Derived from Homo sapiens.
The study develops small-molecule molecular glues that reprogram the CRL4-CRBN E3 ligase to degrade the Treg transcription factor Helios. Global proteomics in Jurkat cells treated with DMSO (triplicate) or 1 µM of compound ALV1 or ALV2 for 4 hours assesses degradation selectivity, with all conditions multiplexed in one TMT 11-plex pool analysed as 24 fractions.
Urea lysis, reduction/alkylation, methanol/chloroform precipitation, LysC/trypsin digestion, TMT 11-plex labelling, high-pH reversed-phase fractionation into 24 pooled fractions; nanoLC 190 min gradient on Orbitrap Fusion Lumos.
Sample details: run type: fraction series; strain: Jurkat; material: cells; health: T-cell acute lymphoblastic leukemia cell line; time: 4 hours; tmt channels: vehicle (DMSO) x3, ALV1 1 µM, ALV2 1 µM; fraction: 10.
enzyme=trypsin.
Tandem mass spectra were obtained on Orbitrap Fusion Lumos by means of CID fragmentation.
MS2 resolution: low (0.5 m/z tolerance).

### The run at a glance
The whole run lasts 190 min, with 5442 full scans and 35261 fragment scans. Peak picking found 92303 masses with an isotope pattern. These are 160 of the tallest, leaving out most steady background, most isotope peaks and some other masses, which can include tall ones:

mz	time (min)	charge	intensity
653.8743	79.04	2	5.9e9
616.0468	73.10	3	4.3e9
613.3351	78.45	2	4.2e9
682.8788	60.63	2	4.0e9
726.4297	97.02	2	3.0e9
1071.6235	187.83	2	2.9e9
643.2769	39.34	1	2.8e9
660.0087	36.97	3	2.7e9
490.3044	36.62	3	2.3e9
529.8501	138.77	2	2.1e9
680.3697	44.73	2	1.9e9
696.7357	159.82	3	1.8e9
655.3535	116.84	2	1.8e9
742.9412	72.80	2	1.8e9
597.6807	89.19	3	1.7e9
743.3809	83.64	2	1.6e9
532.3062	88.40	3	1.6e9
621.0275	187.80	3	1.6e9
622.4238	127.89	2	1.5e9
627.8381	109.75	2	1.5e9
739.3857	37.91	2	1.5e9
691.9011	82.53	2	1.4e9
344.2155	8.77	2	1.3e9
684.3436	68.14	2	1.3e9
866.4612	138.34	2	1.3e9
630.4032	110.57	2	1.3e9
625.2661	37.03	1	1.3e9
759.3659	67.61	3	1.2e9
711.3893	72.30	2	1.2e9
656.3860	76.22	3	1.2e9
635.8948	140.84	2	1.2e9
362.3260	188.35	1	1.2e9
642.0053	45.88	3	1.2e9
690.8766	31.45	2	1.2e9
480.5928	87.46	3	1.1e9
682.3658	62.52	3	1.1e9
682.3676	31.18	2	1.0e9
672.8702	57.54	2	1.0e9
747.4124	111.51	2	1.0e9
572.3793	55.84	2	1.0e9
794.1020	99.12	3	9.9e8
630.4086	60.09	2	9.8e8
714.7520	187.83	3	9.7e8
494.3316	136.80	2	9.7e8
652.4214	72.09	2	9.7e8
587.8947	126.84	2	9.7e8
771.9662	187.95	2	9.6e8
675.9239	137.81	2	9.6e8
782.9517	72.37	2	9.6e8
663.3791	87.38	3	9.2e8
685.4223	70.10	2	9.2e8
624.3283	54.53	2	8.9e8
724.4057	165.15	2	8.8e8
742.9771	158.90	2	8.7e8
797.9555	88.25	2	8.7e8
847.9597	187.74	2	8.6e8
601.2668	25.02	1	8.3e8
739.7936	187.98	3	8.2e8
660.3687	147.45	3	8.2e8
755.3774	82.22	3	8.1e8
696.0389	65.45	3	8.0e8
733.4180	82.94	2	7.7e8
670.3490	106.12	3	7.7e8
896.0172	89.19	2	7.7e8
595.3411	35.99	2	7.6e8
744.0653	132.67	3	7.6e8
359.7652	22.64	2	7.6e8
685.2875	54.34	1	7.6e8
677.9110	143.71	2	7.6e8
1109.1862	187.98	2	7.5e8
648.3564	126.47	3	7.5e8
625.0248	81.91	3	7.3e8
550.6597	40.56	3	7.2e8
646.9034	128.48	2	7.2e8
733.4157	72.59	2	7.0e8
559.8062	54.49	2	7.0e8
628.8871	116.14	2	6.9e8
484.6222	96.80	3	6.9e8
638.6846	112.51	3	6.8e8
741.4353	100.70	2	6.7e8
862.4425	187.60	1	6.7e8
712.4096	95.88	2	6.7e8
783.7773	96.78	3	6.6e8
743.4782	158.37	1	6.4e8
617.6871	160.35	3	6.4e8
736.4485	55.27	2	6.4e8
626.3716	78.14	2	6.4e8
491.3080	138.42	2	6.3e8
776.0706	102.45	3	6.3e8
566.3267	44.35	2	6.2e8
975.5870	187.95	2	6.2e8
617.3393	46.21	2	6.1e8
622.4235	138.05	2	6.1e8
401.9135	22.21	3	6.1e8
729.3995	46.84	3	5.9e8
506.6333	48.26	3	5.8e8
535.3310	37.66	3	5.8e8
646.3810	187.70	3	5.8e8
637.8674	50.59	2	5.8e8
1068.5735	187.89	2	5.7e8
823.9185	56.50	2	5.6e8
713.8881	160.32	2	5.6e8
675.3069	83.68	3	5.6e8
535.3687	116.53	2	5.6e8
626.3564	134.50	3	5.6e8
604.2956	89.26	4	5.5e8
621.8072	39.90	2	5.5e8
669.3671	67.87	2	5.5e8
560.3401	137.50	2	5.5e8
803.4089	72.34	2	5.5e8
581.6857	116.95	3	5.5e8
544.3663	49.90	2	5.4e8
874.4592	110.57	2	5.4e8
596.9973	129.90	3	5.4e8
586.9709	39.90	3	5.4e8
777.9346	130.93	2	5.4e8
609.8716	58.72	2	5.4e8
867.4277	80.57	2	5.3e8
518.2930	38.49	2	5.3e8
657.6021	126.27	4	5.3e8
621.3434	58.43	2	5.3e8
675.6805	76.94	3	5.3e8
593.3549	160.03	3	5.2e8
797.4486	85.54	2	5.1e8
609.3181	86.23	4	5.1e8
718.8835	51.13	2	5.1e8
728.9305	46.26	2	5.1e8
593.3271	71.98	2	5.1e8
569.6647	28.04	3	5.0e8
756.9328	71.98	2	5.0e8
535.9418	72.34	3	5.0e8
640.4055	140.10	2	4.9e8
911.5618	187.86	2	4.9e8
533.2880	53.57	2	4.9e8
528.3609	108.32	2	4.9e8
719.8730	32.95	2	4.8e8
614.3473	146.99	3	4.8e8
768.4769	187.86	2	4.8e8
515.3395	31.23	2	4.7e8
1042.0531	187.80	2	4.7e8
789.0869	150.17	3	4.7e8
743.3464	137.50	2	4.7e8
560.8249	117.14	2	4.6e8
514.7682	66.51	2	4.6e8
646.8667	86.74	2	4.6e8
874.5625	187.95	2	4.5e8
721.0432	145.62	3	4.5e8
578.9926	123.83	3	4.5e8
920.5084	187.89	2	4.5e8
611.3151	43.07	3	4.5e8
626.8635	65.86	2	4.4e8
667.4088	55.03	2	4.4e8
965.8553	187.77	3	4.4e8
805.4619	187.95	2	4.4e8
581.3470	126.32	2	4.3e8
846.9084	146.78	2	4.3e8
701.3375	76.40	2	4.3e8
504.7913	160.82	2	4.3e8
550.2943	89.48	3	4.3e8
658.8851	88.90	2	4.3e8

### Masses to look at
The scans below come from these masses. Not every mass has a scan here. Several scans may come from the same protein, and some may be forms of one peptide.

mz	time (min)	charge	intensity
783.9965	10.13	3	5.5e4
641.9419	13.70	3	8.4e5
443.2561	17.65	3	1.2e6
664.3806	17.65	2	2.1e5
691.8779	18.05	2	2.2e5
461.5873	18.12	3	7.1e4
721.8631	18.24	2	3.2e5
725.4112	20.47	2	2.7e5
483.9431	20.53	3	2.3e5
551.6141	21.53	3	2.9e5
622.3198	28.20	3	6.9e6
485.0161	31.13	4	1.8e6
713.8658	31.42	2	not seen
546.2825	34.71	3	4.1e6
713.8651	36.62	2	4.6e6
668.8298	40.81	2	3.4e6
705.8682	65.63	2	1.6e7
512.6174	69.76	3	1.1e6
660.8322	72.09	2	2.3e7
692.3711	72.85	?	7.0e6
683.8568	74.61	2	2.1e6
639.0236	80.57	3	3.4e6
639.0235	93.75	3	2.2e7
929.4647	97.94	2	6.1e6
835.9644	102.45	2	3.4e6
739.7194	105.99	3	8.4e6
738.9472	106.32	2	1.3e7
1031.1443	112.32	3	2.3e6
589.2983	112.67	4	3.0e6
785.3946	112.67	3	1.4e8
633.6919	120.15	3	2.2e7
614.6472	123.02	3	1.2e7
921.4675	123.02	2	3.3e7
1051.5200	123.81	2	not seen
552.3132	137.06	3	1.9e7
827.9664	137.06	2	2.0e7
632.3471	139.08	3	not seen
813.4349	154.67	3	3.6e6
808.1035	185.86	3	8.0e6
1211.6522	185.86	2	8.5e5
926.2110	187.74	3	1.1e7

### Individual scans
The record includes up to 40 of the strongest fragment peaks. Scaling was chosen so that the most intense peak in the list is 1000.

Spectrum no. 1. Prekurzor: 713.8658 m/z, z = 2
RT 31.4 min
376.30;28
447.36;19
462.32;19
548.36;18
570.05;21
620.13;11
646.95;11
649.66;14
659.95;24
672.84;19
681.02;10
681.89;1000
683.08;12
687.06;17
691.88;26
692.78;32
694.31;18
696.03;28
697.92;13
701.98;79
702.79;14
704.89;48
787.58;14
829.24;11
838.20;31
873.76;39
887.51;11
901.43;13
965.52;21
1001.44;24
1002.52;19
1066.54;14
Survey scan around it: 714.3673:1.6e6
Top hit: (+229.16)-MTPSSM(+15.99)LTTGR, probability 0.90
Protein: Dual specificity protein phosphatase 12 (DUSP12, Q9UNI6)
Ions assigned: precursor-H2O++ at 704.89

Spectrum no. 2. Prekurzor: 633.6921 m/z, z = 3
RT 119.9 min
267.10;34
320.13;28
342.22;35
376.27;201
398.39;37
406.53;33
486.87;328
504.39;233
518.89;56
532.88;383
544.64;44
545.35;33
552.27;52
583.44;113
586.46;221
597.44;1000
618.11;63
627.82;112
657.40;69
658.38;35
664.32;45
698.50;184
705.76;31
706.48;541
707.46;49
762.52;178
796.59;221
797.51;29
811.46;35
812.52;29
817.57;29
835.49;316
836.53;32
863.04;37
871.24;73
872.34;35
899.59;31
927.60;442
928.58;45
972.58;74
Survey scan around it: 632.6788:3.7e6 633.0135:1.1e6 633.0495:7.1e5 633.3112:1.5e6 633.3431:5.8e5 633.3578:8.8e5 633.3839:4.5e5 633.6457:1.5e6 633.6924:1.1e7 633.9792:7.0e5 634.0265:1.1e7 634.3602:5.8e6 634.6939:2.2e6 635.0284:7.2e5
Top hit: (+229.16)-GVSIPLMHEAMQK(+229.16), probability 0.99
Protein: GRB10-interacting GYF protein 2 (GIGYF2, Q6Y7W6)
Ions assigned: y1 at 376.27; y6++ at 486.87; y2 at 504.39; b8++ at 532.88; y7++ at 552.27; b4 at 586.46; b9++ at 597.44; precursor-H2O+++ at 627.82; y9++ at 657.40; b11++ at 698.50; y4 at 706.48; y4 isotope at 707.46; b12++ at 762.52; b6 at 796.59; b6 isotope at 797.51; y5-H2O at 817.57; y5 at 835.49; y5 isotope at 836.53; b7 at 927.60; b7 isotope at 928.58; y6 at 972.58

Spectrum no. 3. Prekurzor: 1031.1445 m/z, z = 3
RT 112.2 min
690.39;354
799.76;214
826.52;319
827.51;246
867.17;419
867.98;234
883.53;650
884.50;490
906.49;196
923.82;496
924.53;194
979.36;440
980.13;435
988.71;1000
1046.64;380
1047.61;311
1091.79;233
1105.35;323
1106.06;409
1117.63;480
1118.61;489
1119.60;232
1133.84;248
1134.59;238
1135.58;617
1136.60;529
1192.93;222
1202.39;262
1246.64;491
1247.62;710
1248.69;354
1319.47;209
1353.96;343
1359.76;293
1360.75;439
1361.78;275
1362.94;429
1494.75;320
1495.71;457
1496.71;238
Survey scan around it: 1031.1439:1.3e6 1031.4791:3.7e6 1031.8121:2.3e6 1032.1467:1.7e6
Top hit: (+229.16)-ESEDSETQPFDTHLEAYGPC(+57.02)LSPPR, probability 0.99
Protein: Mediator of DNA damage checkpoint protein 1 (MDC1, Q14676)
Ions assigned: b4 at 690.39; y14++ at 799.76; y7 at 826.52; b13++ at 867.17; y8 at 883.53; b6 at 906.49; b14++ at 923.82; y17++ at 979.36; y9 at 1046.64; y9 isotope at 1047.61; b17++ at 1105.35; y10 at 1117.63; b18++ at 1133.84; b8 at 1135.58; b8 isotope at 1136.60; y11 at 1246.64; y12 at 1359.76; b11 at 1494.75

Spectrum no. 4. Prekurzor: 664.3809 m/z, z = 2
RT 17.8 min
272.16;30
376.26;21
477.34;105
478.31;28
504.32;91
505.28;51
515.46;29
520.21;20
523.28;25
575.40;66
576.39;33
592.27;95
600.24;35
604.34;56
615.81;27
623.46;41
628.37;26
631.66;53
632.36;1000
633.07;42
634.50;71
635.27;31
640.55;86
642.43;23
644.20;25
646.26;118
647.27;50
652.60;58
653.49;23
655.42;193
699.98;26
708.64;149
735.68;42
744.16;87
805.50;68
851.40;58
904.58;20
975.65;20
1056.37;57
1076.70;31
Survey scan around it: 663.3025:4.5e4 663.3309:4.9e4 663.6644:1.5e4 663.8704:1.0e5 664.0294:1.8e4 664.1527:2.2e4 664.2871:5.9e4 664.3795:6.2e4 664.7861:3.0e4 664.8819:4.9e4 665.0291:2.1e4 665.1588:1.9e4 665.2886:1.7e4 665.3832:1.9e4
Top hit: HNTAVSQLTK(+229.16), probability 0.99
Protein: Structural maintenance of chromosomes protein 4 (SMC4, Q9NTJ3)
Ions assigned: y1 at 376.26; y2 at 477.34; y2 isotope at 478.31; b5 at 523.28; b6-H2O at 592.27; precursor-H2O++ at 655.42; y5 at 805.50; b8 at 851.40; y6 at 904.58; y7 at 975.65; y8 at 1076.70

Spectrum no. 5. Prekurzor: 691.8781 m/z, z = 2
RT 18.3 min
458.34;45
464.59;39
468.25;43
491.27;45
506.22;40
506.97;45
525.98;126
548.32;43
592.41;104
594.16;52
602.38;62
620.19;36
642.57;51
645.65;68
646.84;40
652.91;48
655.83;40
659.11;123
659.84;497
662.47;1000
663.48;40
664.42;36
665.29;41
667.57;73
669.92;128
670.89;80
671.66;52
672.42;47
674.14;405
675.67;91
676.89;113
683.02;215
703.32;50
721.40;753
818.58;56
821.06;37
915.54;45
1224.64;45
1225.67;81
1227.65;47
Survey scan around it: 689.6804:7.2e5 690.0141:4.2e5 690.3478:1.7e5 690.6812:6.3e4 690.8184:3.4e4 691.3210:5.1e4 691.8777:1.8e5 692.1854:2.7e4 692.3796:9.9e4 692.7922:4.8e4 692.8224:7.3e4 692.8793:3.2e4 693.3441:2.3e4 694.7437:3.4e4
Top hit: (+229.16)-SSSTEPPPPVR, probability 0.99
Protein: Cleavage and polyadenylation specificity factor subunit 7 (CPSF7, Q8N684)
Ions assigned: y4 at 468.25; b3 at 491.27; y5-NH3 at 548.32; b4 at 592.41; y6 at 662.47; y6 isotope at 663.48; precursor-H2O++ at 683.02; b5-H2O at 703.32; b5 at 721.40; b6 at 818.58; b7 at 915.54

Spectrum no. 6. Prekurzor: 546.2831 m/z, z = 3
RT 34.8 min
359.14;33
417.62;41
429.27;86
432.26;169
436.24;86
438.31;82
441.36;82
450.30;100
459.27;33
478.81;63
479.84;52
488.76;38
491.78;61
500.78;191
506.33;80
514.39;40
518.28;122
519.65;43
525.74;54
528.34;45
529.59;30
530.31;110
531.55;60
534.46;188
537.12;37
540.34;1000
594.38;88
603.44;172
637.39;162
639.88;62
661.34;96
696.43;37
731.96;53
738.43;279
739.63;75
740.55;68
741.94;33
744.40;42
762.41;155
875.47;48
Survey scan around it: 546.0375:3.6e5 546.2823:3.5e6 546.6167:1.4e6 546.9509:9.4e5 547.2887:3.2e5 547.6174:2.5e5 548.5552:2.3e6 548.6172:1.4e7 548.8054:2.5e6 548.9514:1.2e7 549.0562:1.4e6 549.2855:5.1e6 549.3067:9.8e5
Top hit: (+229.16)-SDTQTHTMFLAR, probability 0.99
Protein: Protein mono-ADP-ribosyltransferase PARP12 (PARP12, Q9H0J9)
Ions assigned: y7-H2O++ at 429.27; b2 at 432.26; y7++ at 438.31; b6++ at 450.30; y8++ at 488.76; b7-H2O++ at 491.78; b7++ at 500.78; y4 at 506.33; precursor-H2O+++ at 540.34; y10-H2O++ at 594.38; y10++ at 603.44; y5 at 637.39; b9++ at 639.88; b4 at 661.34; b10++ at 696.43; b11++ at 731.96; y6 at 738.43; b5-H2O at 744.40; b5 at 762.41; y7 at 875.47

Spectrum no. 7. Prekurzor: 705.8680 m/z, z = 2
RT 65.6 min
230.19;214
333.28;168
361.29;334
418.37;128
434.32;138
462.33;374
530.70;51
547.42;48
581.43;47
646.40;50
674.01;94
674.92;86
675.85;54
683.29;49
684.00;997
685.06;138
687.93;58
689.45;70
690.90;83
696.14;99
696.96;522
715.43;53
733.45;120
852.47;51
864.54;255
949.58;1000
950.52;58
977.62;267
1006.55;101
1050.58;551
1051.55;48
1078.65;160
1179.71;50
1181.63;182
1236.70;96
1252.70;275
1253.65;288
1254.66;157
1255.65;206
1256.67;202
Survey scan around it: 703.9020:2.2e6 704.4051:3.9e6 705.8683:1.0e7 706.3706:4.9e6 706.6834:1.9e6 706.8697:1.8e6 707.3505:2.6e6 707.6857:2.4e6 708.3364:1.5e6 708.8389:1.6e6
Top hit: (+229.16)-MTPSSMLTTGR, probability 0.99
Protein: Dual specificity protein phosphatase 12 (DUSP12, Q9UNI6)
Ions assigned: y3 or a1 at 333.28; b1 at 361.29; y4 or a2 at 434.32; b2 at 462.33; y5 at 547.42; b4 at 646.40; precursor-H2O++ at 696.96; b5-H2O at 715.43; b5 at 733.45; y8 at 852.47; b6 at 864.54; y9 at 949.58; y9 isotope at 950.52; b7 at 977.62; y10 at 1050.58; y10 isotope at 1051.55; b8 at 1078.65; b9 at 1179.71; b10 at 1236.70

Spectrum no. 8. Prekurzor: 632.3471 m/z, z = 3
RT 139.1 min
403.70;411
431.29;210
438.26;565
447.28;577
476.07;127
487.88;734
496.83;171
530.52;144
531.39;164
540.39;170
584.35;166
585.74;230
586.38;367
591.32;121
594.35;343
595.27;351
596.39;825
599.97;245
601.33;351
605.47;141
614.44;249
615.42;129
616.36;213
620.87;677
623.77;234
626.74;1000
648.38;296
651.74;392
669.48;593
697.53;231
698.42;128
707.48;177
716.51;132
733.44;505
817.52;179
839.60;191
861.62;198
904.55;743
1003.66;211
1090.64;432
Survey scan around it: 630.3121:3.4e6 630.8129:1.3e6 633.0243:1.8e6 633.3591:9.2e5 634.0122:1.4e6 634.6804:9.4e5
Top hit: (+229.16)-ALGIITC(+57.02)TELYQQR, probability 0.90
Protein: DNA polymerase kappa (POLK, Q9UBT6)
Ions assigned: y3 at 431.29; b8++ at 530.52; y8-H2O++ at 540.39; b4 at 584.35; y4 at 594.35; b9++ at 595.27; y9++ at 599.97; precursor-H2O+++ at 626.74; b10++ at 651.74; b5 at 697.53; b5 isotope at 698.42; y5 at 707.48

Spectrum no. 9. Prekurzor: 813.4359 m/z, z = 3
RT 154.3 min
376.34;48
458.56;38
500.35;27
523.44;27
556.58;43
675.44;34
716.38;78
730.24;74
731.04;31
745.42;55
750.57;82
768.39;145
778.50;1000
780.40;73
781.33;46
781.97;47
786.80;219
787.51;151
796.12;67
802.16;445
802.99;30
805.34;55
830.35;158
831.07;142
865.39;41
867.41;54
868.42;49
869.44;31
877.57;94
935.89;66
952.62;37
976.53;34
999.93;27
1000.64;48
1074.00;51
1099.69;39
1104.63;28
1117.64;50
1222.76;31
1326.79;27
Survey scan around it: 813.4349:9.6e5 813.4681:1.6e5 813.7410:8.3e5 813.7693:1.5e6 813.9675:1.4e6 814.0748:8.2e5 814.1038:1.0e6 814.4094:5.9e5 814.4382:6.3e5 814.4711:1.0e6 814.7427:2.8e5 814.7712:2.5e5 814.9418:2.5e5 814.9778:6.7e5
Top hit: (+229.16)-QEAK(+229.16)PEAFVLSPLEM(+15.99)SST, probability 0.90
Protein: Mediator of DNA damage checkpoint protein 1 (MDC1, Q14676)
Ions assigned: b9++ at 730.24; y7 at 780.40; y7 isotope at 781.33; b10++ at 786.80; b11++ at 830.35; y8 at 867.41; y16++ at 976.53

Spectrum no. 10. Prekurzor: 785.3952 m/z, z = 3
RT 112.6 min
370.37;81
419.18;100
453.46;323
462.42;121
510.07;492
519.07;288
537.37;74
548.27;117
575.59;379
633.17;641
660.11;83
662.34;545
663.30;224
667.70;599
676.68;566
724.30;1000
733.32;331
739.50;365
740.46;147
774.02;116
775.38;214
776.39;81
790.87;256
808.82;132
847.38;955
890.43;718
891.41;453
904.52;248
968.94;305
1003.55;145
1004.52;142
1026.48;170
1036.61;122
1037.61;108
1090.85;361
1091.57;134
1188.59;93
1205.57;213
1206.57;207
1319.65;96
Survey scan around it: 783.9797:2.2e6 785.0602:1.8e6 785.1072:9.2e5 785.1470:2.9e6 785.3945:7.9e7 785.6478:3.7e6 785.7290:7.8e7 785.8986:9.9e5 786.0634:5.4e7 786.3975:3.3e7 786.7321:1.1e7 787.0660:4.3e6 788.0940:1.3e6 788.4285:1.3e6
Top hit: (+229.16)-HAVSDPSILDSLDLNEDER, probability 0.99
Protein: Eukaryotic translation initiation factor 2 subunit 1 (EIF2S1, P05198)
Ions assigned: b5++ at 370.37; y3 at 419.18; b7++ at 462.42; b8++ at 519.07; b3 at 537.37; y4 at 548.27; b9++ at 575.59; b10++ at 633.17; y11++ at 660.11; y5 at 662.34; y5 isotope at 663.30; b11++ at 676.68; b12++ at 733.32; b5 at 739.50; b5 isotope at 740.46; y6 at 775.38; y6 isotope at 776.39; b13++ at 790.87; y14++ at 808.82; b14++ at 847.38; y7 at 890.43; y7 isotope at 891.41; b16++ at 968.94; y8 at 1003.55; b17++ at 1026.48; b8 at 1036.61; b18++ at 1090.85; y10-NH3 at 1188.59; y10 at 1205.57

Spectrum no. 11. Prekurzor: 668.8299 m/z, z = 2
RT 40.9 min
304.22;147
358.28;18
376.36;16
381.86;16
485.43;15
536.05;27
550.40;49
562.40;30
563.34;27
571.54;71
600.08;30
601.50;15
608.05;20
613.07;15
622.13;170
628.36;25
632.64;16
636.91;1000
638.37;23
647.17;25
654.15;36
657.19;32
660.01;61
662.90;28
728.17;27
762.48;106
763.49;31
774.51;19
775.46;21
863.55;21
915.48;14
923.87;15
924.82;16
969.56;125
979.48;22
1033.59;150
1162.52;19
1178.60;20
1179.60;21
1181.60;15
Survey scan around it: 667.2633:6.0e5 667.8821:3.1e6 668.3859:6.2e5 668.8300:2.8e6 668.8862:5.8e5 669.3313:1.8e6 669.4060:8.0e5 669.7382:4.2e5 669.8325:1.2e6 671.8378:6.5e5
Top hit: (+229.16)-QWLNM(+15.99)DER, probability 0.90
Protein: Activating signal cointegrator 1 complex subunit 3 (ASCC3, Q8N3C0)
Ions assigned: y2 at 304.22; precursor-H2O++ at 660.01; y6-H2O at 775.46; y7 at 979.48; b6 at 1033.59

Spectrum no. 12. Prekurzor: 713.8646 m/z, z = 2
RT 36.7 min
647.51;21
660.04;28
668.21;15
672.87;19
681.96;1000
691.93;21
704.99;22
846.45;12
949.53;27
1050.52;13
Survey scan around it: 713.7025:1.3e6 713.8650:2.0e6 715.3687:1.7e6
Top hit: (+229.16)-M(+15.99)TPSSMLTTGR, probability 0.60
Protein: Dual specificity protein phosphatase 12 (DUSP12, Q9UNI6), if the peptide is right
Ions assigned: precursor-H2O++ at 704.99; y9 at 949.53

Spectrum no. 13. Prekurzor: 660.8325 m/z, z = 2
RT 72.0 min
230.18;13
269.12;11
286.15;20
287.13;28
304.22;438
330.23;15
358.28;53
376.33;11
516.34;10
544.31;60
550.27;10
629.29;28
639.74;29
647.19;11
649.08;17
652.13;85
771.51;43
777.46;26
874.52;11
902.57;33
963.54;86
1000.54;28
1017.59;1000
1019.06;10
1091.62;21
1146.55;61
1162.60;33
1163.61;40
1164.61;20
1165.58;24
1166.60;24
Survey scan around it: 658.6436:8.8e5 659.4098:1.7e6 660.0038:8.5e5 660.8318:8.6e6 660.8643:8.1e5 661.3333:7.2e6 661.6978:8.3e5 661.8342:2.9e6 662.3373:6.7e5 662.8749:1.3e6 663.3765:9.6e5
Relative to scan 11, this peptide measures about 15.99 Da lighter. The peaks in common include that scan's y2. Shifted by that mass: scan 11's b6 to 1017.59, y7 to 963.54.
Top hit: (+229.16)-QWLNMDER, probability 0.99
Protein: Activating signal cointegrator 1 complex subunit 3 (ASCC3, Q8N3C0)
Ions assigned: y2-H2O at 286.15; y2-NH3 at 287.13; y2 at 304.22; b1 at 358.28; a2 at 516.34; b2 at 544.31; precursor-H2O++ at 652.13; b4 at 771.51; y6 at 777.46; b5 at 902.57; y7 at 963.54; b6-NH3 at 1000.54; b6 at 1017.59; b7 at 1146.55

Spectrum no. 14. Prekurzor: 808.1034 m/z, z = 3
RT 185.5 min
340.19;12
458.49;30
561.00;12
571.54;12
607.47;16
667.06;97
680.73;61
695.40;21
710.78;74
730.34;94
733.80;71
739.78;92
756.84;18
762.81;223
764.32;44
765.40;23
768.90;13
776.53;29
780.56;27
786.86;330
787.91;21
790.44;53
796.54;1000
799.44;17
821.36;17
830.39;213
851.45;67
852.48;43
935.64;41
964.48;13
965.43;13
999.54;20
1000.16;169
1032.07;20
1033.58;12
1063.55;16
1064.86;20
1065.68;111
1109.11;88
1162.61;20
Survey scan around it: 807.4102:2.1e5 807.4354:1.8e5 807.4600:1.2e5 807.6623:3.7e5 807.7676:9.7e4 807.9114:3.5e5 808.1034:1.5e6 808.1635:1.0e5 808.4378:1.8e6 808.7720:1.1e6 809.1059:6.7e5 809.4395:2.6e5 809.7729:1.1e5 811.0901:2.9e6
Compared with scan 9, this peptide measures about 16.00 Da lighter. Recurring here: that scan's b9++, b10++ and b11++. Shifted by that mass: scan 9's y7 to 764.32, y8 to 851.45.
Top hit: (+229.16)-QEAK(+229.16)PEAFVLSPLEMSST, probability 0.99
Protein: Mediator of DNA damage checkpoint protein 1 (MDC1, Q14676)
Ions assigned: b4++ at 458.49; y6 at 667.06; b9++ at 730.34; y7 at 764.32; y7 isotope at 765.40; b10++ at 786.86; b11++ at 830.39; y8 at 851.45; y8 isotope at 852.48; y9 at 964.48; y10 at 1063.55

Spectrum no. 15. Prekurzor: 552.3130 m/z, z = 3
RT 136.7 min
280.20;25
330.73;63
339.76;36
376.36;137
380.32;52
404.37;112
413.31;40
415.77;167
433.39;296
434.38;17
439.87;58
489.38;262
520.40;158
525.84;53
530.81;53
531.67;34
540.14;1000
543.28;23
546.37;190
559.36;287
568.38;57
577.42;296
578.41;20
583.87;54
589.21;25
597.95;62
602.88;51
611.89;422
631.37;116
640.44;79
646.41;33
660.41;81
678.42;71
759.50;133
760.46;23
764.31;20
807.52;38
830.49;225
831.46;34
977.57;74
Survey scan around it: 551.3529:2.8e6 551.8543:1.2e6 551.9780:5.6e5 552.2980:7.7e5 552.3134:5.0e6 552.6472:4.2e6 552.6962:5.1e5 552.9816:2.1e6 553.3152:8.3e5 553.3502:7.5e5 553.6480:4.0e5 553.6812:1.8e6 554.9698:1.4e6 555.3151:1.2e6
Top hit: (+229.16)-DMIGIAFTGSGK(+229.16), probability 0.99
Protein: Probable ATP-dependent RNA helicase DDX41 (DDX41, Q9UJV9)
Ions assigned: y5++ at 339.76; y1 at 376.36; y6-H2O++ at 404.37; y6++ at 413.31; b6++ at 415.77; y2 at 433.39; y2 isotope at 434.38; y7-H2O++ at 439.87; b7++ at 489.38; y3 at 520.40; b8-H2O++ at 530.81; b8++ at 540.14; precursor-H2O+++ at 546.37; y4-H2O or b9-H2O++ at 559.36; b9++ at 568.38; y4 at 577.42; y4 isotope at 578.41; b10-H2O++ at 602.88; b10++ at 611.89; b11-H2O++ at 631.37; b11++ at 640.44; b4 at 646.41; y5-H2O at 660.41; y5 at 678.42; b5 at 759.50; b5 isotope at 760.46; y6-H2O at 807.52; b6 at 830.49; b6 isotope at 831.46; b7 at 977.57

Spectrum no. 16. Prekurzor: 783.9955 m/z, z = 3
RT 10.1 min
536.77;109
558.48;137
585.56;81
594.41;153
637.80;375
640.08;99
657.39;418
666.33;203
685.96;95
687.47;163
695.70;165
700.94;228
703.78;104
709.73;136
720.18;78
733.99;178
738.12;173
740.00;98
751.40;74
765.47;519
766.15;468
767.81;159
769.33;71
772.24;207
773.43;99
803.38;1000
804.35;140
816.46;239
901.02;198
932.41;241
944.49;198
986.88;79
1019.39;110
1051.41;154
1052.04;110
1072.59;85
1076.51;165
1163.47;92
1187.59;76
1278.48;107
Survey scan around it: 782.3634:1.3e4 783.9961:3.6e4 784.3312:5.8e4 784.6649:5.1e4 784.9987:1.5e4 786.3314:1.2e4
Top hit: (+229.16)-GAAEEEQQDSGSEPRGDEDD, probability 0.99
Protein: Probable ATP-dependent RNA helicase DDX41 (DDX41, Q9UJV9)
Ions assigned: b4 at 558.48; b10++ at 637.80; y12++ at 640.08; b11-H2O++ at 657.39; b11++ at 666.33; b5 at 687.47; b12-H2O++ at 700.94; y13++ at 703.78; b12++ at 709.73; b13-H2O++ at 765.47; y14++ at 767.81; y7 at 803.38; y7 isotope at 804.35; b6 at 816.46; b15++ at 901.02; y8 at 932.41; b7 at 944.49; b17++ at 986.88; y9 at 1019.39; b18++ at 1051.41; b8 at 1072.59; y10 at 1076.51; y11 at 1163.47; b9 at 1187.59; y12 at 1278.48

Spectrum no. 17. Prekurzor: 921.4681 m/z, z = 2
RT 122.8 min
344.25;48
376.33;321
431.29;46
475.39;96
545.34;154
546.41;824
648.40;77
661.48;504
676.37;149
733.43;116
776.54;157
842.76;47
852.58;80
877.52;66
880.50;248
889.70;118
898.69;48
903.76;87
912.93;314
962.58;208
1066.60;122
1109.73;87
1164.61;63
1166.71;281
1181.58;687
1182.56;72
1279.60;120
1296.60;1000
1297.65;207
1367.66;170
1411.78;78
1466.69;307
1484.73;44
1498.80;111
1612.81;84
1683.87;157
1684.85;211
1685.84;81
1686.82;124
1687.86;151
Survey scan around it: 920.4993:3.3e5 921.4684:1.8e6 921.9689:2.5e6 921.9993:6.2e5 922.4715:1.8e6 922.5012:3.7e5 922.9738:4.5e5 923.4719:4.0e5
Top hit: (+229.16)-NSNMGFWDDAVK(+229.16), probability 0.99
Protein: GRB10-interacting GYF protein 2 (GIGYF2, Q6Y7W6)
Ions assigned: b1 at 344.25; y1 at 376.33; b2 at 431.29; y2 at 475.39; b3 at 545.34; y3 at 546.41; a4 at 648.40; y4 at 661.48; b4 at 676.37; b5 at 733.43; y5 at 776.54; a6 at 852.58; b6 at 880.50; precursor-H2O++ at 912.93; y6 at 962.58; b7 at 1066.60; y7 at 1109.73; b8-NH3 at 1164.61; y8 at 1166.71; b8 at 1181.58; b8 isotope at 1182.56; b9-NH3 at 1279.60; b9 at 1296.60; b10 at 1367.66; y10 at 1411.78; b11 at 1466.69; y11 at 1498.80

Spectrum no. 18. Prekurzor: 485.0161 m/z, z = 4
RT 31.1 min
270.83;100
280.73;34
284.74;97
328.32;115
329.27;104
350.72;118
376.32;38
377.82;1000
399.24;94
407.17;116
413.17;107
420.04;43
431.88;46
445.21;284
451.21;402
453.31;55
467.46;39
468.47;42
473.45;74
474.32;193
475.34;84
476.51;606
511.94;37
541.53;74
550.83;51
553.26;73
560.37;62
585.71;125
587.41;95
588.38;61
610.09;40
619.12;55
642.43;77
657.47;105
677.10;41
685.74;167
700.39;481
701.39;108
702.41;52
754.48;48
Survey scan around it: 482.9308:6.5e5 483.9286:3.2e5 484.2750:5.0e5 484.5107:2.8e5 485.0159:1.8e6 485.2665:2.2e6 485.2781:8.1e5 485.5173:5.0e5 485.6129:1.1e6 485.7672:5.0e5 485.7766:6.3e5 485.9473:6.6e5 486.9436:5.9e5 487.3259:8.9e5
Top hit: (+229.16)-NSHSLTTEHNLSVLR, probability 0.99
Protein: Protein mono-ADP-ribosyltransferase PARP12 (PARP12, Q9H0J9)
Ions assigned: b3++ at 284.74; b4++ at 328.32; b2-H2O or b9+++ at 413.17; y7++ at 420.04; b10+++ at 451.21; y4 at 474.32; y4 isotope at 475.34; y10++ at 585.71; y5 at 587.41; b9++ at 619.12; y12++ at 685.74

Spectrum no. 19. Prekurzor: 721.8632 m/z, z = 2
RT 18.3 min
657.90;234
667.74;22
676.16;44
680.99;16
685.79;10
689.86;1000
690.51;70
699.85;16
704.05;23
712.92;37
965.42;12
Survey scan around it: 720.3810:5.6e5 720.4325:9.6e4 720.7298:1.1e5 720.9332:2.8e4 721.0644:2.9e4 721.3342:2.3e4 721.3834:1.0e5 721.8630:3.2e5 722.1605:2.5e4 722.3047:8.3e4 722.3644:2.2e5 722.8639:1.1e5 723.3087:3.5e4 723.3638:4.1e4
Top hit: (+229.16)-M(+15.99)TPSSM(+15.99)LTTGR, probability 0.60
Protein: Dual specificity protein phosphatase 12 (DUSP12, Q9UNI6), if the peptide is right
Ions assigned: y6-H2O at 676.16; precursor-H2O++ at 712.92

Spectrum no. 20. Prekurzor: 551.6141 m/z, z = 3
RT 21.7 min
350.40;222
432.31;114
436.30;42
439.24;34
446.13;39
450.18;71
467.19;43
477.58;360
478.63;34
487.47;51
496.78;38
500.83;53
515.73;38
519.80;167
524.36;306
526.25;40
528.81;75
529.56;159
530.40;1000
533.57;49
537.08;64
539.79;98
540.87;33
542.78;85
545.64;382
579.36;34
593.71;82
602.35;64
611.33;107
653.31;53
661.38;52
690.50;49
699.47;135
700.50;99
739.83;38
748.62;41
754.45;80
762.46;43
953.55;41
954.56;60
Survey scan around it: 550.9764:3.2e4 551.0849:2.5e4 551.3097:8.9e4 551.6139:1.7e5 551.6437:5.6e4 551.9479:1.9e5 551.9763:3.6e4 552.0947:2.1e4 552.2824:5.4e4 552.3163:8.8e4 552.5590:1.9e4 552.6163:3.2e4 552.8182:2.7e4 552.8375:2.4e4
Relative to scan 6, the neutral mass is about 15.99 Da heavier. Recurring here: scan 6's b2, b4, b5, b6++ and b7++. Moved by the same mass, divided by the ion's charge: scan 6's b11++ to 739.83, y5 to 653.31, y6 to 754.45, y8++ to 496.78, y10++ to 611.33.
Top hit: (+229.16)-SDTQTHTM(+15.99)FLAR, probability 0.99
Protein: Protein mono-ADP-ribosyltransferase PARP12 (PARP12, Q9H0J9)
Ions assigned: b2 at 432.31; b6++ at 450.18; y8++ at 496.78; b7++ at 500.83; precursor-H2O+++ at 545.64; y10++ at 611.33; y5 at 653.31; b4 at 661.38; b11++ at 739.83; y6 at 754.45; b5 at 762.46

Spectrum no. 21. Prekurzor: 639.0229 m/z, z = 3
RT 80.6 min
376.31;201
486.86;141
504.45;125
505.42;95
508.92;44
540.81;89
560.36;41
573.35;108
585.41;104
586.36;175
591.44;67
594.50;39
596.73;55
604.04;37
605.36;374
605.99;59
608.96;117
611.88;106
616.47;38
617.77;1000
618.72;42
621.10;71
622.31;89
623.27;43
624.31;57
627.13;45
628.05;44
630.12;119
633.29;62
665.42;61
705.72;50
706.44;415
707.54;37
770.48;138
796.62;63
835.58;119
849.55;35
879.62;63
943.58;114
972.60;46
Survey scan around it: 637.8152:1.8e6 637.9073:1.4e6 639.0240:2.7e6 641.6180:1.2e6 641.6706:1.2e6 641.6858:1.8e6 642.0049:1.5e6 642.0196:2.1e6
Against scan 2, this peptide measures about 15.99 Da heavier. Shared peaks include scan 2's b4, b6, y1, y2, y4, y5, y6 and y6++. Shifted by that mass, divided by the ion's charge: scan 2's b7 to 943.58, b8++ to 540.81, b9++ to 605.36, b12++ to 770.48, y7++ to 560.36.
Top hit: (+229.16)-GVSIPLM(+15.99)HEAMQK(+229.16), probability 0.99
Protein: GRB10-interacting GYF protein 2 (GIGYF2, Q6Y7W6)
Ions assigned: y1 at 376.31; y6++ at 486.86; y2 at 504.45; b8++ at 540.81; y7++ at 560.36; b4 at 586.36; b9++ at 605.36; y4 at 706.44; y4 isotope at 707.54; b12++ at 770.48; b6 at 796.62; y5 at 835.58; b7 at 943.58; y6 at 972.60

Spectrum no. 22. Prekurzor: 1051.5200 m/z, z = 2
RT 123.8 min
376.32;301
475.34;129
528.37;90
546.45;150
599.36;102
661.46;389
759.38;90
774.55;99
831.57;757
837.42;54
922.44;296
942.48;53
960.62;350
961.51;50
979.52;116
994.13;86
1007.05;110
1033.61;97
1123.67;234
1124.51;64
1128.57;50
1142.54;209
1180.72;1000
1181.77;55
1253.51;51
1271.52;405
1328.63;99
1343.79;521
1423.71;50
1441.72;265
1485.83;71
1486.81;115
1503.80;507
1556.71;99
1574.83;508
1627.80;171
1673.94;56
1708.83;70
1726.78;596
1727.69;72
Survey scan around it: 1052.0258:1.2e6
Top hit: ADIEVAC(+57.02)YGYEGIDAVK(+229.16), probability 0.99
Protein: Eukaryotic translation initiation factor 2 subunit 1 (EIF2S1, P05198)
Ions assigned: y1 at 376.32; y2 at 475.34; b5 at 528.37; y3 at 546.45; b6 at 599.36; y4 at 661.46; b7 at 759.38; y5 at 774.55; y6 at 831.57; y13++ at 837.42; b8 at 922.44; y7-H2O at 942.48; y7 at 960.62; b9 at 979.52; y16-H2O++ at 1007.05; y8 at 1123.67; b10 at 1142.54; y9 at 1180.72; y9 isotope at 1181.77; b11-H2O at 1253.51; b11 at 1271.52; b12 at 1328.63; y10 at 1343.79; b13-H2O at 1423.71; b13 at 1441.72; y11-H2O at 1485.83; y11-NH3 at 1486.81; y11 at 1503.80; b14 at 1556.71; y12 at 1574.83; b15 at 1627.80; y13 at 1673.94; b16-H2O at 1708.83; b16 at 1726.78; b16 isotope at 1727.69

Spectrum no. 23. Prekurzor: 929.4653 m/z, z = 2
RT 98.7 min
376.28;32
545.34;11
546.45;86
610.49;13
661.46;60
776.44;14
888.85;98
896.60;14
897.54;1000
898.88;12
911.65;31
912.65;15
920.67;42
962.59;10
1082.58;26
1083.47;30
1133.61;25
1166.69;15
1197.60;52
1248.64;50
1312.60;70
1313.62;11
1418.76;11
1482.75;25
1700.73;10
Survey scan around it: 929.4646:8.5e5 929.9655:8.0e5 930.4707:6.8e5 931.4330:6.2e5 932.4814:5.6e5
Against scan 17, this peptide measures about 15.99 Da heavier. Shared peaks include that scan's b3, y1, y3, y4, y5, y6 and y8. Shifted by that mass: that scan's b7 to 1082.58, b8 to 1197.60, b9 to 1312.60, b11 to 1482.75.
Top hit: (+229.16)-NSNM(+15.99)GFWDDAVK(+229.16), probability 0.99
Protein: GRB10-interacting GYF protein 2 (GIGYF2, Q6Y7W6)
Ions assigned: y1 at 376.28; b3 at 545.34; y3 at 546.45; y4 at 661.46; y5 at 776.44; precursor-H2O++ at 920.67; y6 at 962.59; b7 at 1082.58; y8 at 1166.69; b8 at 1197.60; b9 at 1312.60; b11 at 1482.75

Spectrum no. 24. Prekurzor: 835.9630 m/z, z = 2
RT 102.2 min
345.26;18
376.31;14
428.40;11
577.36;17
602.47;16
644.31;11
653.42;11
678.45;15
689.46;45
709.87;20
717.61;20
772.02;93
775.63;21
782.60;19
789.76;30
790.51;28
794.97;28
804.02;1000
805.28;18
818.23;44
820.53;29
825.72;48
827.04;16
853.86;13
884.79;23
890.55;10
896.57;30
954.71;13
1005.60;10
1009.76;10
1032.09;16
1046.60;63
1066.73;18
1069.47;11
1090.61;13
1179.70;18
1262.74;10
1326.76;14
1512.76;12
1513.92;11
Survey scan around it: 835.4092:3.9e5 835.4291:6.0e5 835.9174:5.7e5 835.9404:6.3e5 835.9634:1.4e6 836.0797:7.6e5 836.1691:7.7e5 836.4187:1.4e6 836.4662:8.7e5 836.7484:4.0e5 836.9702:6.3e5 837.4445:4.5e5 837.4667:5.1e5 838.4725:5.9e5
Relative to scan 15, the neutral mass is about 15.99 Da heavier. The peaks in common include that scan's y1 and y5. Moved by the same mass: that scan's b5 to 775.63.
Top hit: (+229.16)-DM(+15.99)IGIAFTGSGK(+229.16), probability 0.90
Protein: Probable ATP-dependent RNA helicase DDX41 (DDX41, Q9UJV9)
Ions assigned: y1 at 376.31; y5 at 678.45; b5 at 775.63; y6 at 825.72; y7 at 896.57

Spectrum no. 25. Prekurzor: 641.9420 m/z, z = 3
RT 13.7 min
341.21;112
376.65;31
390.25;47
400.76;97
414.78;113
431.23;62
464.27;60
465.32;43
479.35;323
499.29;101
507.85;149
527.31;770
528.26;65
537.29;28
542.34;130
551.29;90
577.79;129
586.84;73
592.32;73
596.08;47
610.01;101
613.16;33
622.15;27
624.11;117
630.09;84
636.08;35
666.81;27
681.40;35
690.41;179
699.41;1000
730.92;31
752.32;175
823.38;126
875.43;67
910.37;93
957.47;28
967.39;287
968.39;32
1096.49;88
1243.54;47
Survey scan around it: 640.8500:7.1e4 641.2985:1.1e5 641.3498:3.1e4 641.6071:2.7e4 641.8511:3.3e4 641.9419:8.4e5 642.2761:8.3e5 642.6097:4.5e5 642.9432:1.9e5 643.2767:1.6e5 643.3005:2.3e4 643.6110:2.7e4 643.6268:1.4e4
Top hit: (+229.16)-C(+57.02)HPGFEGSAC(+57.02)QC(+57.02)ER, probability 0.99
Protein: Integrin beta-2 (ITGB2, P05107)
Ions assigned: b4++ at 341.21; y5++ at 376.65; b1 at 390.25; b5++ at 414.78; y3 at 464.27; b6++ at 479.35; a2 at 499.29; b7++ at 507.85; b2 at 527.31; b2 isotope at 528.26; b8-H2O++ at 542.34; b8++ at 551.29; b9-H2O++ at 577.79; b9++ at 586.84; y4 at 592.32; y10++ at 622.15; precursor-H2O+++ at 636.08; b10++ at 666.81; b4 at 681.40; y12-H2O++ at 690.41; y12++ at 699.41; b11++ at 730.92; y5 at 752.32; y6 at 823.38; b13++ at 875.43; y7 at 910.37; b6 at 957.47; y8 at 967.39; y8 isotope at 968.39; y9 at 1096.49; y10 at 1243.54

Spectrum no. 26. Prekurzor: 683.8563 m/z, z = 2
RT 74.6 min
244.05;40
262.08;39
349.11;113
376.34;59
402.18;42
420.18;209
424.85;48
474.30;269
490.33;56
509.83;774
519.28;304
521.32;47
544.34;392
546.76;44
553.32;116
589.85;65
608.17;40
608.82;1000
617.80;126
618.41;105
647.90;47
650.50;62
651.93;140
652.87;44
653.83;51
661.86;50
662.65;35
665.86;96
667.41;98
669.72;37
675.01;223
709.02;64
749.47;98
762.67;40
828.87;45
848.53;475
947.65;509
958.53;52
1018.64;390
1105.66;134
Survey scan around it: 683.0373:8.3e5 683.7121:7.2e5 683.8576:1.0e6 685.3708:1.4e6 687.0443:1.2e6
Top hit: (+229.16)-GYAEVVVASEN, probability 0.99
Protein: Cleavage and polyadenylation specificity factor subunit 7 (CPSF7, Q8N684)
Ions assigned: y2 at 262.08; y3 at 349.11; y4-H2O at 402.18; y4 at 420.18; y5 at 519.28; b3 at 521.32; y6 at 618.41; b4 at 650.50; precursor-H2O++ at 675.01; b5 at 749.47; b6 at 848.53; b7 at 947.65; b8 at 1018.64; b9 at 1105.66

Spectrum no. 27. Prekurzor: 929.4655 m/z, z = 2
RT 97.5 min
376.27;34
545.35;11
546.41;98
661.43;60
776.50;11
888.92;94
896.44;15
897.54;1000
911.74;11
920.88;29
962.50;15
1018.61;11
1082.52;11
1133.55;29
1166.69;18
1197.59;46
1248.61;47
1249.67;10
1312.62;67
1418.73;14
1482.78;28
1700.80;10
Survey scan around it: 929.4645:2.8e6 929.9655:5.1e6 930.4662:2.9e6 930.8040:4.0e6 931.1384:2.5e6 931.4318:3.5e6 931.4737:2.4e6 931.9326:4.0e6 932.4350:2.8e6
The same precursor as scan 23. The peaks in common include that scan's b8, b9, b11, y1, y3, y4, y5 and y8.
Top hit: (+229.16)-NSNM(+15.99)GFWDDAVK(+229.16), probability 0.99
Protein: GRB10-interacting GYF protein 2 (GIGYF2, Q6Y7W6)
Ions assigned: y1 at 376.27; b3 at 545.35; y3 at 546.41; y4 at 661.43; y5 at 776.50; b6 at 896.44; b7 at 1082.52; y8 at 1166.69; b8 at 1197.59; b9 at 1312.62; b11 at 1482.78

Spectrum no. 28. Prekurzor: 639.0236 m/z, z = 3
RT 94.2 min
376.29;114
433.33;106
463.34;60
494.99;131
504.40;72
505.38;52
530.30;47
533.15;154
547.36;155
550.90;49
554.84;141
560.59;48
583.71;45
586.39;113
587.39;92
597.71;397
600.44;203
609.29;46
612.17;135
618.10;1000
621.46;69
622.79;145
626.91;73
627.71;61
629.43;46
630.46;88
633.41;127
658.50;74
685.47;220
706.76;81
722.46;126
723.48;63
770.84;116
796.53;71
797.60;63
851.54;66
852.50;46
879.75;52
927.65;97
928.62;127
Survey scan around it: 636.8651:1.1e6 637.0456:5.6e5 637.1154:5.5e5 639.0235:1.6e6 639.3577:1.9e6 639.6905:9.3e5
Same precursor as scan 21, but 14 min later. A modification may sit on another residue here, which would move the fragments between the two sites. The peaks in common include scan 21's b4, b6, b12++, y1 and y2.
Top hit: (+229.16)-GVSIPLMHEAM(+15.99)QK(+229.16), probability 0.99
Protein: GRB10-interacting GYF protein 2 (GIGYF2, Q6Y7W6)
Ions assigned: y1 at 376.29; y6++ at 494.99; y2 at 504.40; b8++ at 533.15; b4 at 586.39; b9++ at 597.71; b11++ at 706.76; y4 at 722.46; y4 isotope at 723.48; b12++ at 770.84; b6 at 796.53; y5 at 851.54; y5 isotope at 852.50; b7 at 927.65

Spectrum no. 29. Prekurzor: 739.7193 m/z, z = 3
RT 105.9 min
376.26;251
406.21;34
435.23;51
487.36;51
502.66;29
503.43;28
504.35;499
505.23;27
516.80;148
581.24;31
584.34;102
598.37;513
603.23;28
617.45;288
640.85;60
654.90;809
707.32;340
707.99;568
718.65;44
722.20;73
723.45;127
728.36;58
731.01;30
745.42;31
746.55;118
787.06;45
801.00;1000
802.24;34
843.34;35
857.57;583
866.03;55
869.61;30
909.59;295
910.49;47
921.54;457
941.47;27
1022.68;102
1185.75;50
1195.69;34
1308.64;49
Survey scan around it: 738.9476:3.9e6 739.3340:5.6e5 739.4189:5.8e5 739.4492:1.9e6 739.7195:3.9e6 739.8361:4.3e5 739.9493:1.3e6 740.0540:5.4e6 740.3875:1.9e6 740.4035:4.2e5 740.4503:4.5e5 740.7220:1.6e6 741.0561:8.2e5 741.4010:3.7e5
Top hit: (+229.16)-N(+0.98)HVC(+57.02)QYYIYELQK(+229.16), probability 0.85; (+229.16)-NHVC(+57.02)Q(+0.98)YYIYELQK(+229.16), probability 0.05
Protein: Structural maintenance of chromosomes protein 4 (SMC4, Q9NTJ3)
Ions assigned, assuming the first: y1 at 376.26; b5++ at 435.23; y2-NH3 at 487.36; y2 at 504.35; y2 isotope at 505.23; b6++ at 516.80; b3 at 581.24; y7-H2O++ at 584.34; b7++ at 598.37; y3 at 617.45; b8++ at 654.90; b4-H2O at 723.45; y4 at 746.55; b10++ at 801.00; b11++ at 857.57; y5 at 909.59; y5 isotope at 910.49; b12++ at 921.54; y6 at 1022.68; y7 at 1185.75; b7 at 1195.69; b8 at 1308.64

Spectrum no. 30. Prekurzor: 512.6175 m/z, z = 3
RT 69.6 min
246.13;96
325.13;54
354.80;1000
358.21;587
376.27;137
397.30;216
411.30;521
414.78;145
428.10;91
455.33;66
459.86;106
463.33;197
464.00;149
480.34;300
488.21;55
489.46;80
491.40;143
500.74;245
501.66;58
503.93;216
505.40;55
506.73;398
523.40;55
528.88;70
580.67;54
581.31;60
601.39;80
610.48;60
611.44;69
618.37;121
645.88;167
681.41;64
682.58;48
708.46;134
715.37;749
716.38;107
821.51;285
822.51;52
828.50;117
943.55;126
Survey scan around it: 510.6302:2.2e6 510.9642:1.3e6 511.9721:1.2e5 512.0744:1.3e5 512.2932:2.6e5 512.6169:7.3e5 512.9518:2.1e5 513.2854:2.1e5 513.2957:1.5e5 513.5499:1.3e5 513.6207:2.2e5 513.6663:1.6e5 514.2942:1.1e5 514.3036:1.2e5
Top hit: (+229.16)-IHIDLPNEQ(+0.98)AR, probability 0.98
Protein: 26S proteasome regulatory subunit 10B (PSMC6, P62333)
Ions assigned: y2 at 246.13; b4++ at 354.80; y6++ at 358.21; b5++ at 411.30; y7++ at 414.78; b6++ at 459.86; y8-H2O++ or b2-NH3 at 463.33; b2 at 480.34; precursor-H2O+++ at 506.73; y9++ at 528.88; b8++ at 581.31; y5 at 618.37; b9++ at 645.88; b10++ at 681.41; b4 at 708.46; y6 at 715.37; y6 isotope at 716.38; b5 at 821.51; b5 isotope at 822.51; y7 at 828.50; y8 at 943.55

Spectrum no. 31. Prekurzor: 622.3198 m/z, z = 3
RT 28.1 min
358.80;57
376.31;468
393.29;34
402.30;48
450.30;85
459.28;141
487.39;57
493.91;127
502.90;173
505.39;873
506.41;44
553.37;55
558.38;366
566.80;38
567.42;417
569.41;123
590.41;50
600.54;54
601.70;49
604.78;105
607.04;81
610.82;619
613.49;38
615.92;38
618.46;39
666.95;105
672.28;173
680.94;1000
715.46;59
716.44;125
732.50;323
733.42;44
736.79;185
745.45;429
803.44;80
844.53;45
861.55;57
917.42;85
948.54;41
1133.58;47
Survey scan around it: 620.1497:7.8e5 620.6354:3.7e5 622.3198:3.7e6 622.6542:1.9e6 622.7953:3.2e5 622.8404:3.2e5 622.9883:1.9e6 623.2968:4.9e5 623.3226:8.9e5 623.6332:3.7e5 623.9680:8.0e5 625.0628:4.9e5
Top hit: (+229.16)-SHDFSNSENLEK(+229.16), probability 0.99
Protein: Protein mono-ADP-ribosyltransferase PARP12 (PARP12, Q9H0J9)
Ions assigned: b4++ at 358.80; y1 at 376.31; b5++ at 402.30; b6-H2O++ at 450.30; b6++ at 459.28; y2-H2O at 487.39; b7-H2O++ at 493.91; b7++ at 502.90; y2 at 505.39; y2 isotope at 506.41; b8-H2O++ at 558.38; b8++ at 567.42; b3 at 569.41; y3-H2O at 600.54; y3 at 618.46; b10-H2O++ or b10-NH3++ at 672.28; b10++ at 680.94; y4-NH3 at 715.46; b4 at 716.44; y4 at 732.50; y4 isotope at 733.42; b11-H2O++ or b11-NH3++ at 736.79; b11++ at 745.45; b5 at 803.44; y5-NH3 at 844.53; y5 at 861.55; b6 at 917.42; y6 at 948.54; b8 at 1133.58

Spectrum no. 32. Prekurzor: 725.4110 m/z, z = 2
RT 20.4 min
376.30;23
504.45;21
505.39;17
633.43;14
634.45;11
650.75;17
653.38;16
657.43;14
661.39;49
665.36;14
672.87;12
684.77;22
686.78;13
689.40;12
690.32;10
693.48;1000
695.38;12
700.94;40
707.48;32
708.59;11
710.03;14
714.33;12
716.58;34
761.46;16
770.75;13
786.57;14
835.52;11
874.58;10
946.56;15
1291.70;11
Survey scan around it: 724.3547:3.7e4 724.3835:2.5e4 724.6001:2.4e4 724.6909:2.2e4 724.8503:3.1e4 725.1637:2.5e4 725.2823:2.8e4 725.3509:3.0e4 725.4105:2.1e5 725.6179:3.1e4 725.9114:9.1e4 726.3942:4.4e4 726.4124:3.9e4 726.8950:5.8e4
Top hit: (+229.16)-AM(+15.99)QIQEQK(+229.16), probability 0.90
Protein: Structural maintenance of chromosomes protein 4 (SMC4, Q9NTJ3)
Ions assigned: y1 at 376.30; y2 at 504.45; y3 at 633.43; a4 at 661.39; b4 at 689.40; precursor-H2O++ at 716.58; b6 at 946.56

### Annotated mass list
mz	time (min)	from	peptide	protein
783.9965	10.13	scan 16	(+229.16)-GAAEEEQQDSGSEPRGDEDD	DDX41
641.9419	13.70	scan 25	(+229.16)-C(+57.02)HPGFEGSAC(+57.02)QC(+57.02)ER	ITGB2
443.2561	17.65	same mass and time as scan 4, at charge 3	HNTAVSQLTK(+229.16)	SMC4
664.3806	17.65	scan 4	HNTAVSQLTK(+229.16)	SMC4
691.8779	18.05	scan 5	(+229.16)-SSSTEPPPPVR	CPSF7
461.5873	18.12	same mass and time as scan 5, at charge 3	(+229.16)-SSSTEPPPPVR	CPSF7
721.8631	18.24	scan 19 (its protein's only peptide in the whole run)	(+229.16)-M(+15.99)TPSSM(+15.99)LTTGR (uncertain)	DUSP12, if the peptide is right (rests on one peptide)
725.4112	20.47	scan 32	(+229.16)-AM(+15.99)QIQEQK(+229.16)	SMC4
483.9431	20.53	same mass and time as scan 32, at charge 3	(+229.16)-AM(+15.99)QIQEQK(+229.16)	SMC4
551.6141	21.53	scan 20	(+229.16)-SDTQTHTM(+15.99)FLAR	PARP12
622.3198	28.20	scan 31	(+229.16)-SHDFSNSENLEK(+229.16)	PARP12
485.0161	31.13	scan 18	(+229.16)-NSHSLTTEHNLSVLR	PARP12
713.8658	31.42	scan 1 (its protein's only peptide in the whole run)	(+229.16)-MTPSSM(+15.99)LTTGR	DUSP12 (rests on one peptide)
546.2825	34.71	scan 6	(+229.16)-SDTQTHTMFLAR	PARP12
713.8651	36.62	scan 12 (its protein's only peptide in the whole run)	(+229.16)-M(+15.99)TPSSMLTTGR (uncertain)	DUSP12, if the peptide is right (rests on one peptide)
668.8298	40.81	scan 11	(+229.16)-QWLNM(+15.99)DER	ASCC3
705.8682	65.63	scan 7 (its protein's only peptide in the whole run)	(+229.16)-MTPSSMLTTGR	DUSP12 (rests on one peptide)
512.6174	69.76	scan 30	(+229.16)-IHIDLPNEQ(+0.98)AR	PSMC6
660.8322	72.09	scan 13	(+229.16)-QWLNMDER	ASCC3
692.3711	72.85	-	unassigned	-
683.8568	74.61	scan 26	(+229.16)-GYAEVVVASEN	CPSF7
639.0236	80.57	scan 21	(+229.16)-GVSIPLM(+15.99)HEAMQK(+229.16)	GIGYF2
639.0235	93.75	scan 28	(+229.16)-GVSIPLMHEAM(+15.99)QK(+229.16)	GIGYF2
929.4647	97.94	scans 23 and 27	(+229.16)-NSNM(+15.99)GFWDDAVK(+229.16)	GIGYF2
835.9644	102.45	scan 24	(+229.16)-DM(+15.99)IGIAFTGSGK(+229.16)	DDX41
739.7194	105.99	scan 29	(+229.16)-N(+0.98)HVC(+57.02)QYYIYELQK(+229.16) (site uncertain)	SMC4
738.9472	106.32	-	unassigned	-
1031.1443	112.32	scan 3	(+229.16)-ESEDSETQPFDTHLEAYGPC(+57.02)LSPPR	MDC1
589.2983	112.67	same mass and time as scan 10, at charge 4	(+229.16)-HAVSDPSILDSLDLNEDER	EIF2S1
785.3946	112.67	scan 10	(+229.16)-HAVSDPSILDSLDLNEDER	EIF2S1
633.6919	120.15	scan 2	(+229.16)-GVSIPLMHEAMQK(+229.16)	GIGYF2
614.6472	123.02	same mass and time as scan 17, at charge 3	(+229.16)-NSNMGFWDDAVK(+229.16)	GIGYF2
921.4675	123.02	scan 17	(+229.16)-NSNMGFWDDAVK(+229.16)	GIGYF2
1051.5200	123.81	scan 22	ADIEVAC(+57.02)YGYEGIDAVK(+229.16)	EIF2S1
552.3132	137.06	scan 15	(+229.16)-DMIGIAFTGSGK(+229.16)	DDX41
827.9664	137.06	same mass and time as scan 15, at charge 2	(+229.16)-DMIGIAFTGSGK(+229.16)	DDX41
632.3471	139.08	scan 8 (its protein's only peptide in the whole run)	(+229.16)-ALGIITC(+57.02)TELYQQR	POLK (rests on one peptide)
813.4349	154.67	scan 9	(+229.16)-QEAK(+229.16)PEAFVLSPLEM(+15.99)SST	MDC1
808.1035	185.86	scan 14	(+229.16)-QEAK(+229.16)PEAFVLSPLEMSST	MDC1
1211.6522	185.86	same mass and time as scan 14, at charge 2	(+229.16)-QEAK(+229.16)PEAFVLSPLEMSST	MDC1
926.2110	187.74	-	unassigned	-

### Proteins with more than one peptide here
- Scans 2, 17, 21, 23, 27 and 28: 2 peptides of GRB10-interacting GYF protein 2 (GIGYF2, Q6Y7W6). These scans cover residues 523-535 and 1073-1084 of its 1299 residues.
- Scans 3, 9 and 14: 2 peptides of Mediator of DNA damage checkpoint protein 1 (MDC1, Q14676). These scans cover residues 759-783 and 2072-2089 of its 2089 residues.
- Scans 4, 29 and 32: 3 peptides of Structural maintenance of chromosomes protein 4 (SMC4, Q9NTJ3). These scans cover residues 320-332, 513-522 and 790-797 of its 1288 residues.
- Scans 5 and 26: 2 peptides of Cleavage and polyadenylation specificity factor subunit 7 (CPSF7, Q8N684). These scans cover residues 46-56 and 126-136 of its 471 residues.
- Scans 6, 18, 20 and 31: 3 peptides of Protein mono-ADP-ribosyltransferase PARP12 (PARP12, Q9H0J9). These scans cover residues 114-128, 198-209 and 610-621 of its 701 residues.
- Scans 10 and 22: 2 peptides of Eukaryotic translation initiation factor 2 subunit 1 (EIF2S1, P05198). These scans cover residues 155-173 and 193-209 of its 315 residues.
- Scans 15, 16 and 24: 2 peptides of Probable ATP-dependent RNA helicase DDX41 (DDX41, Q9UJV9). These scans cover residues 57-76 and 220-231 of its 622 residues.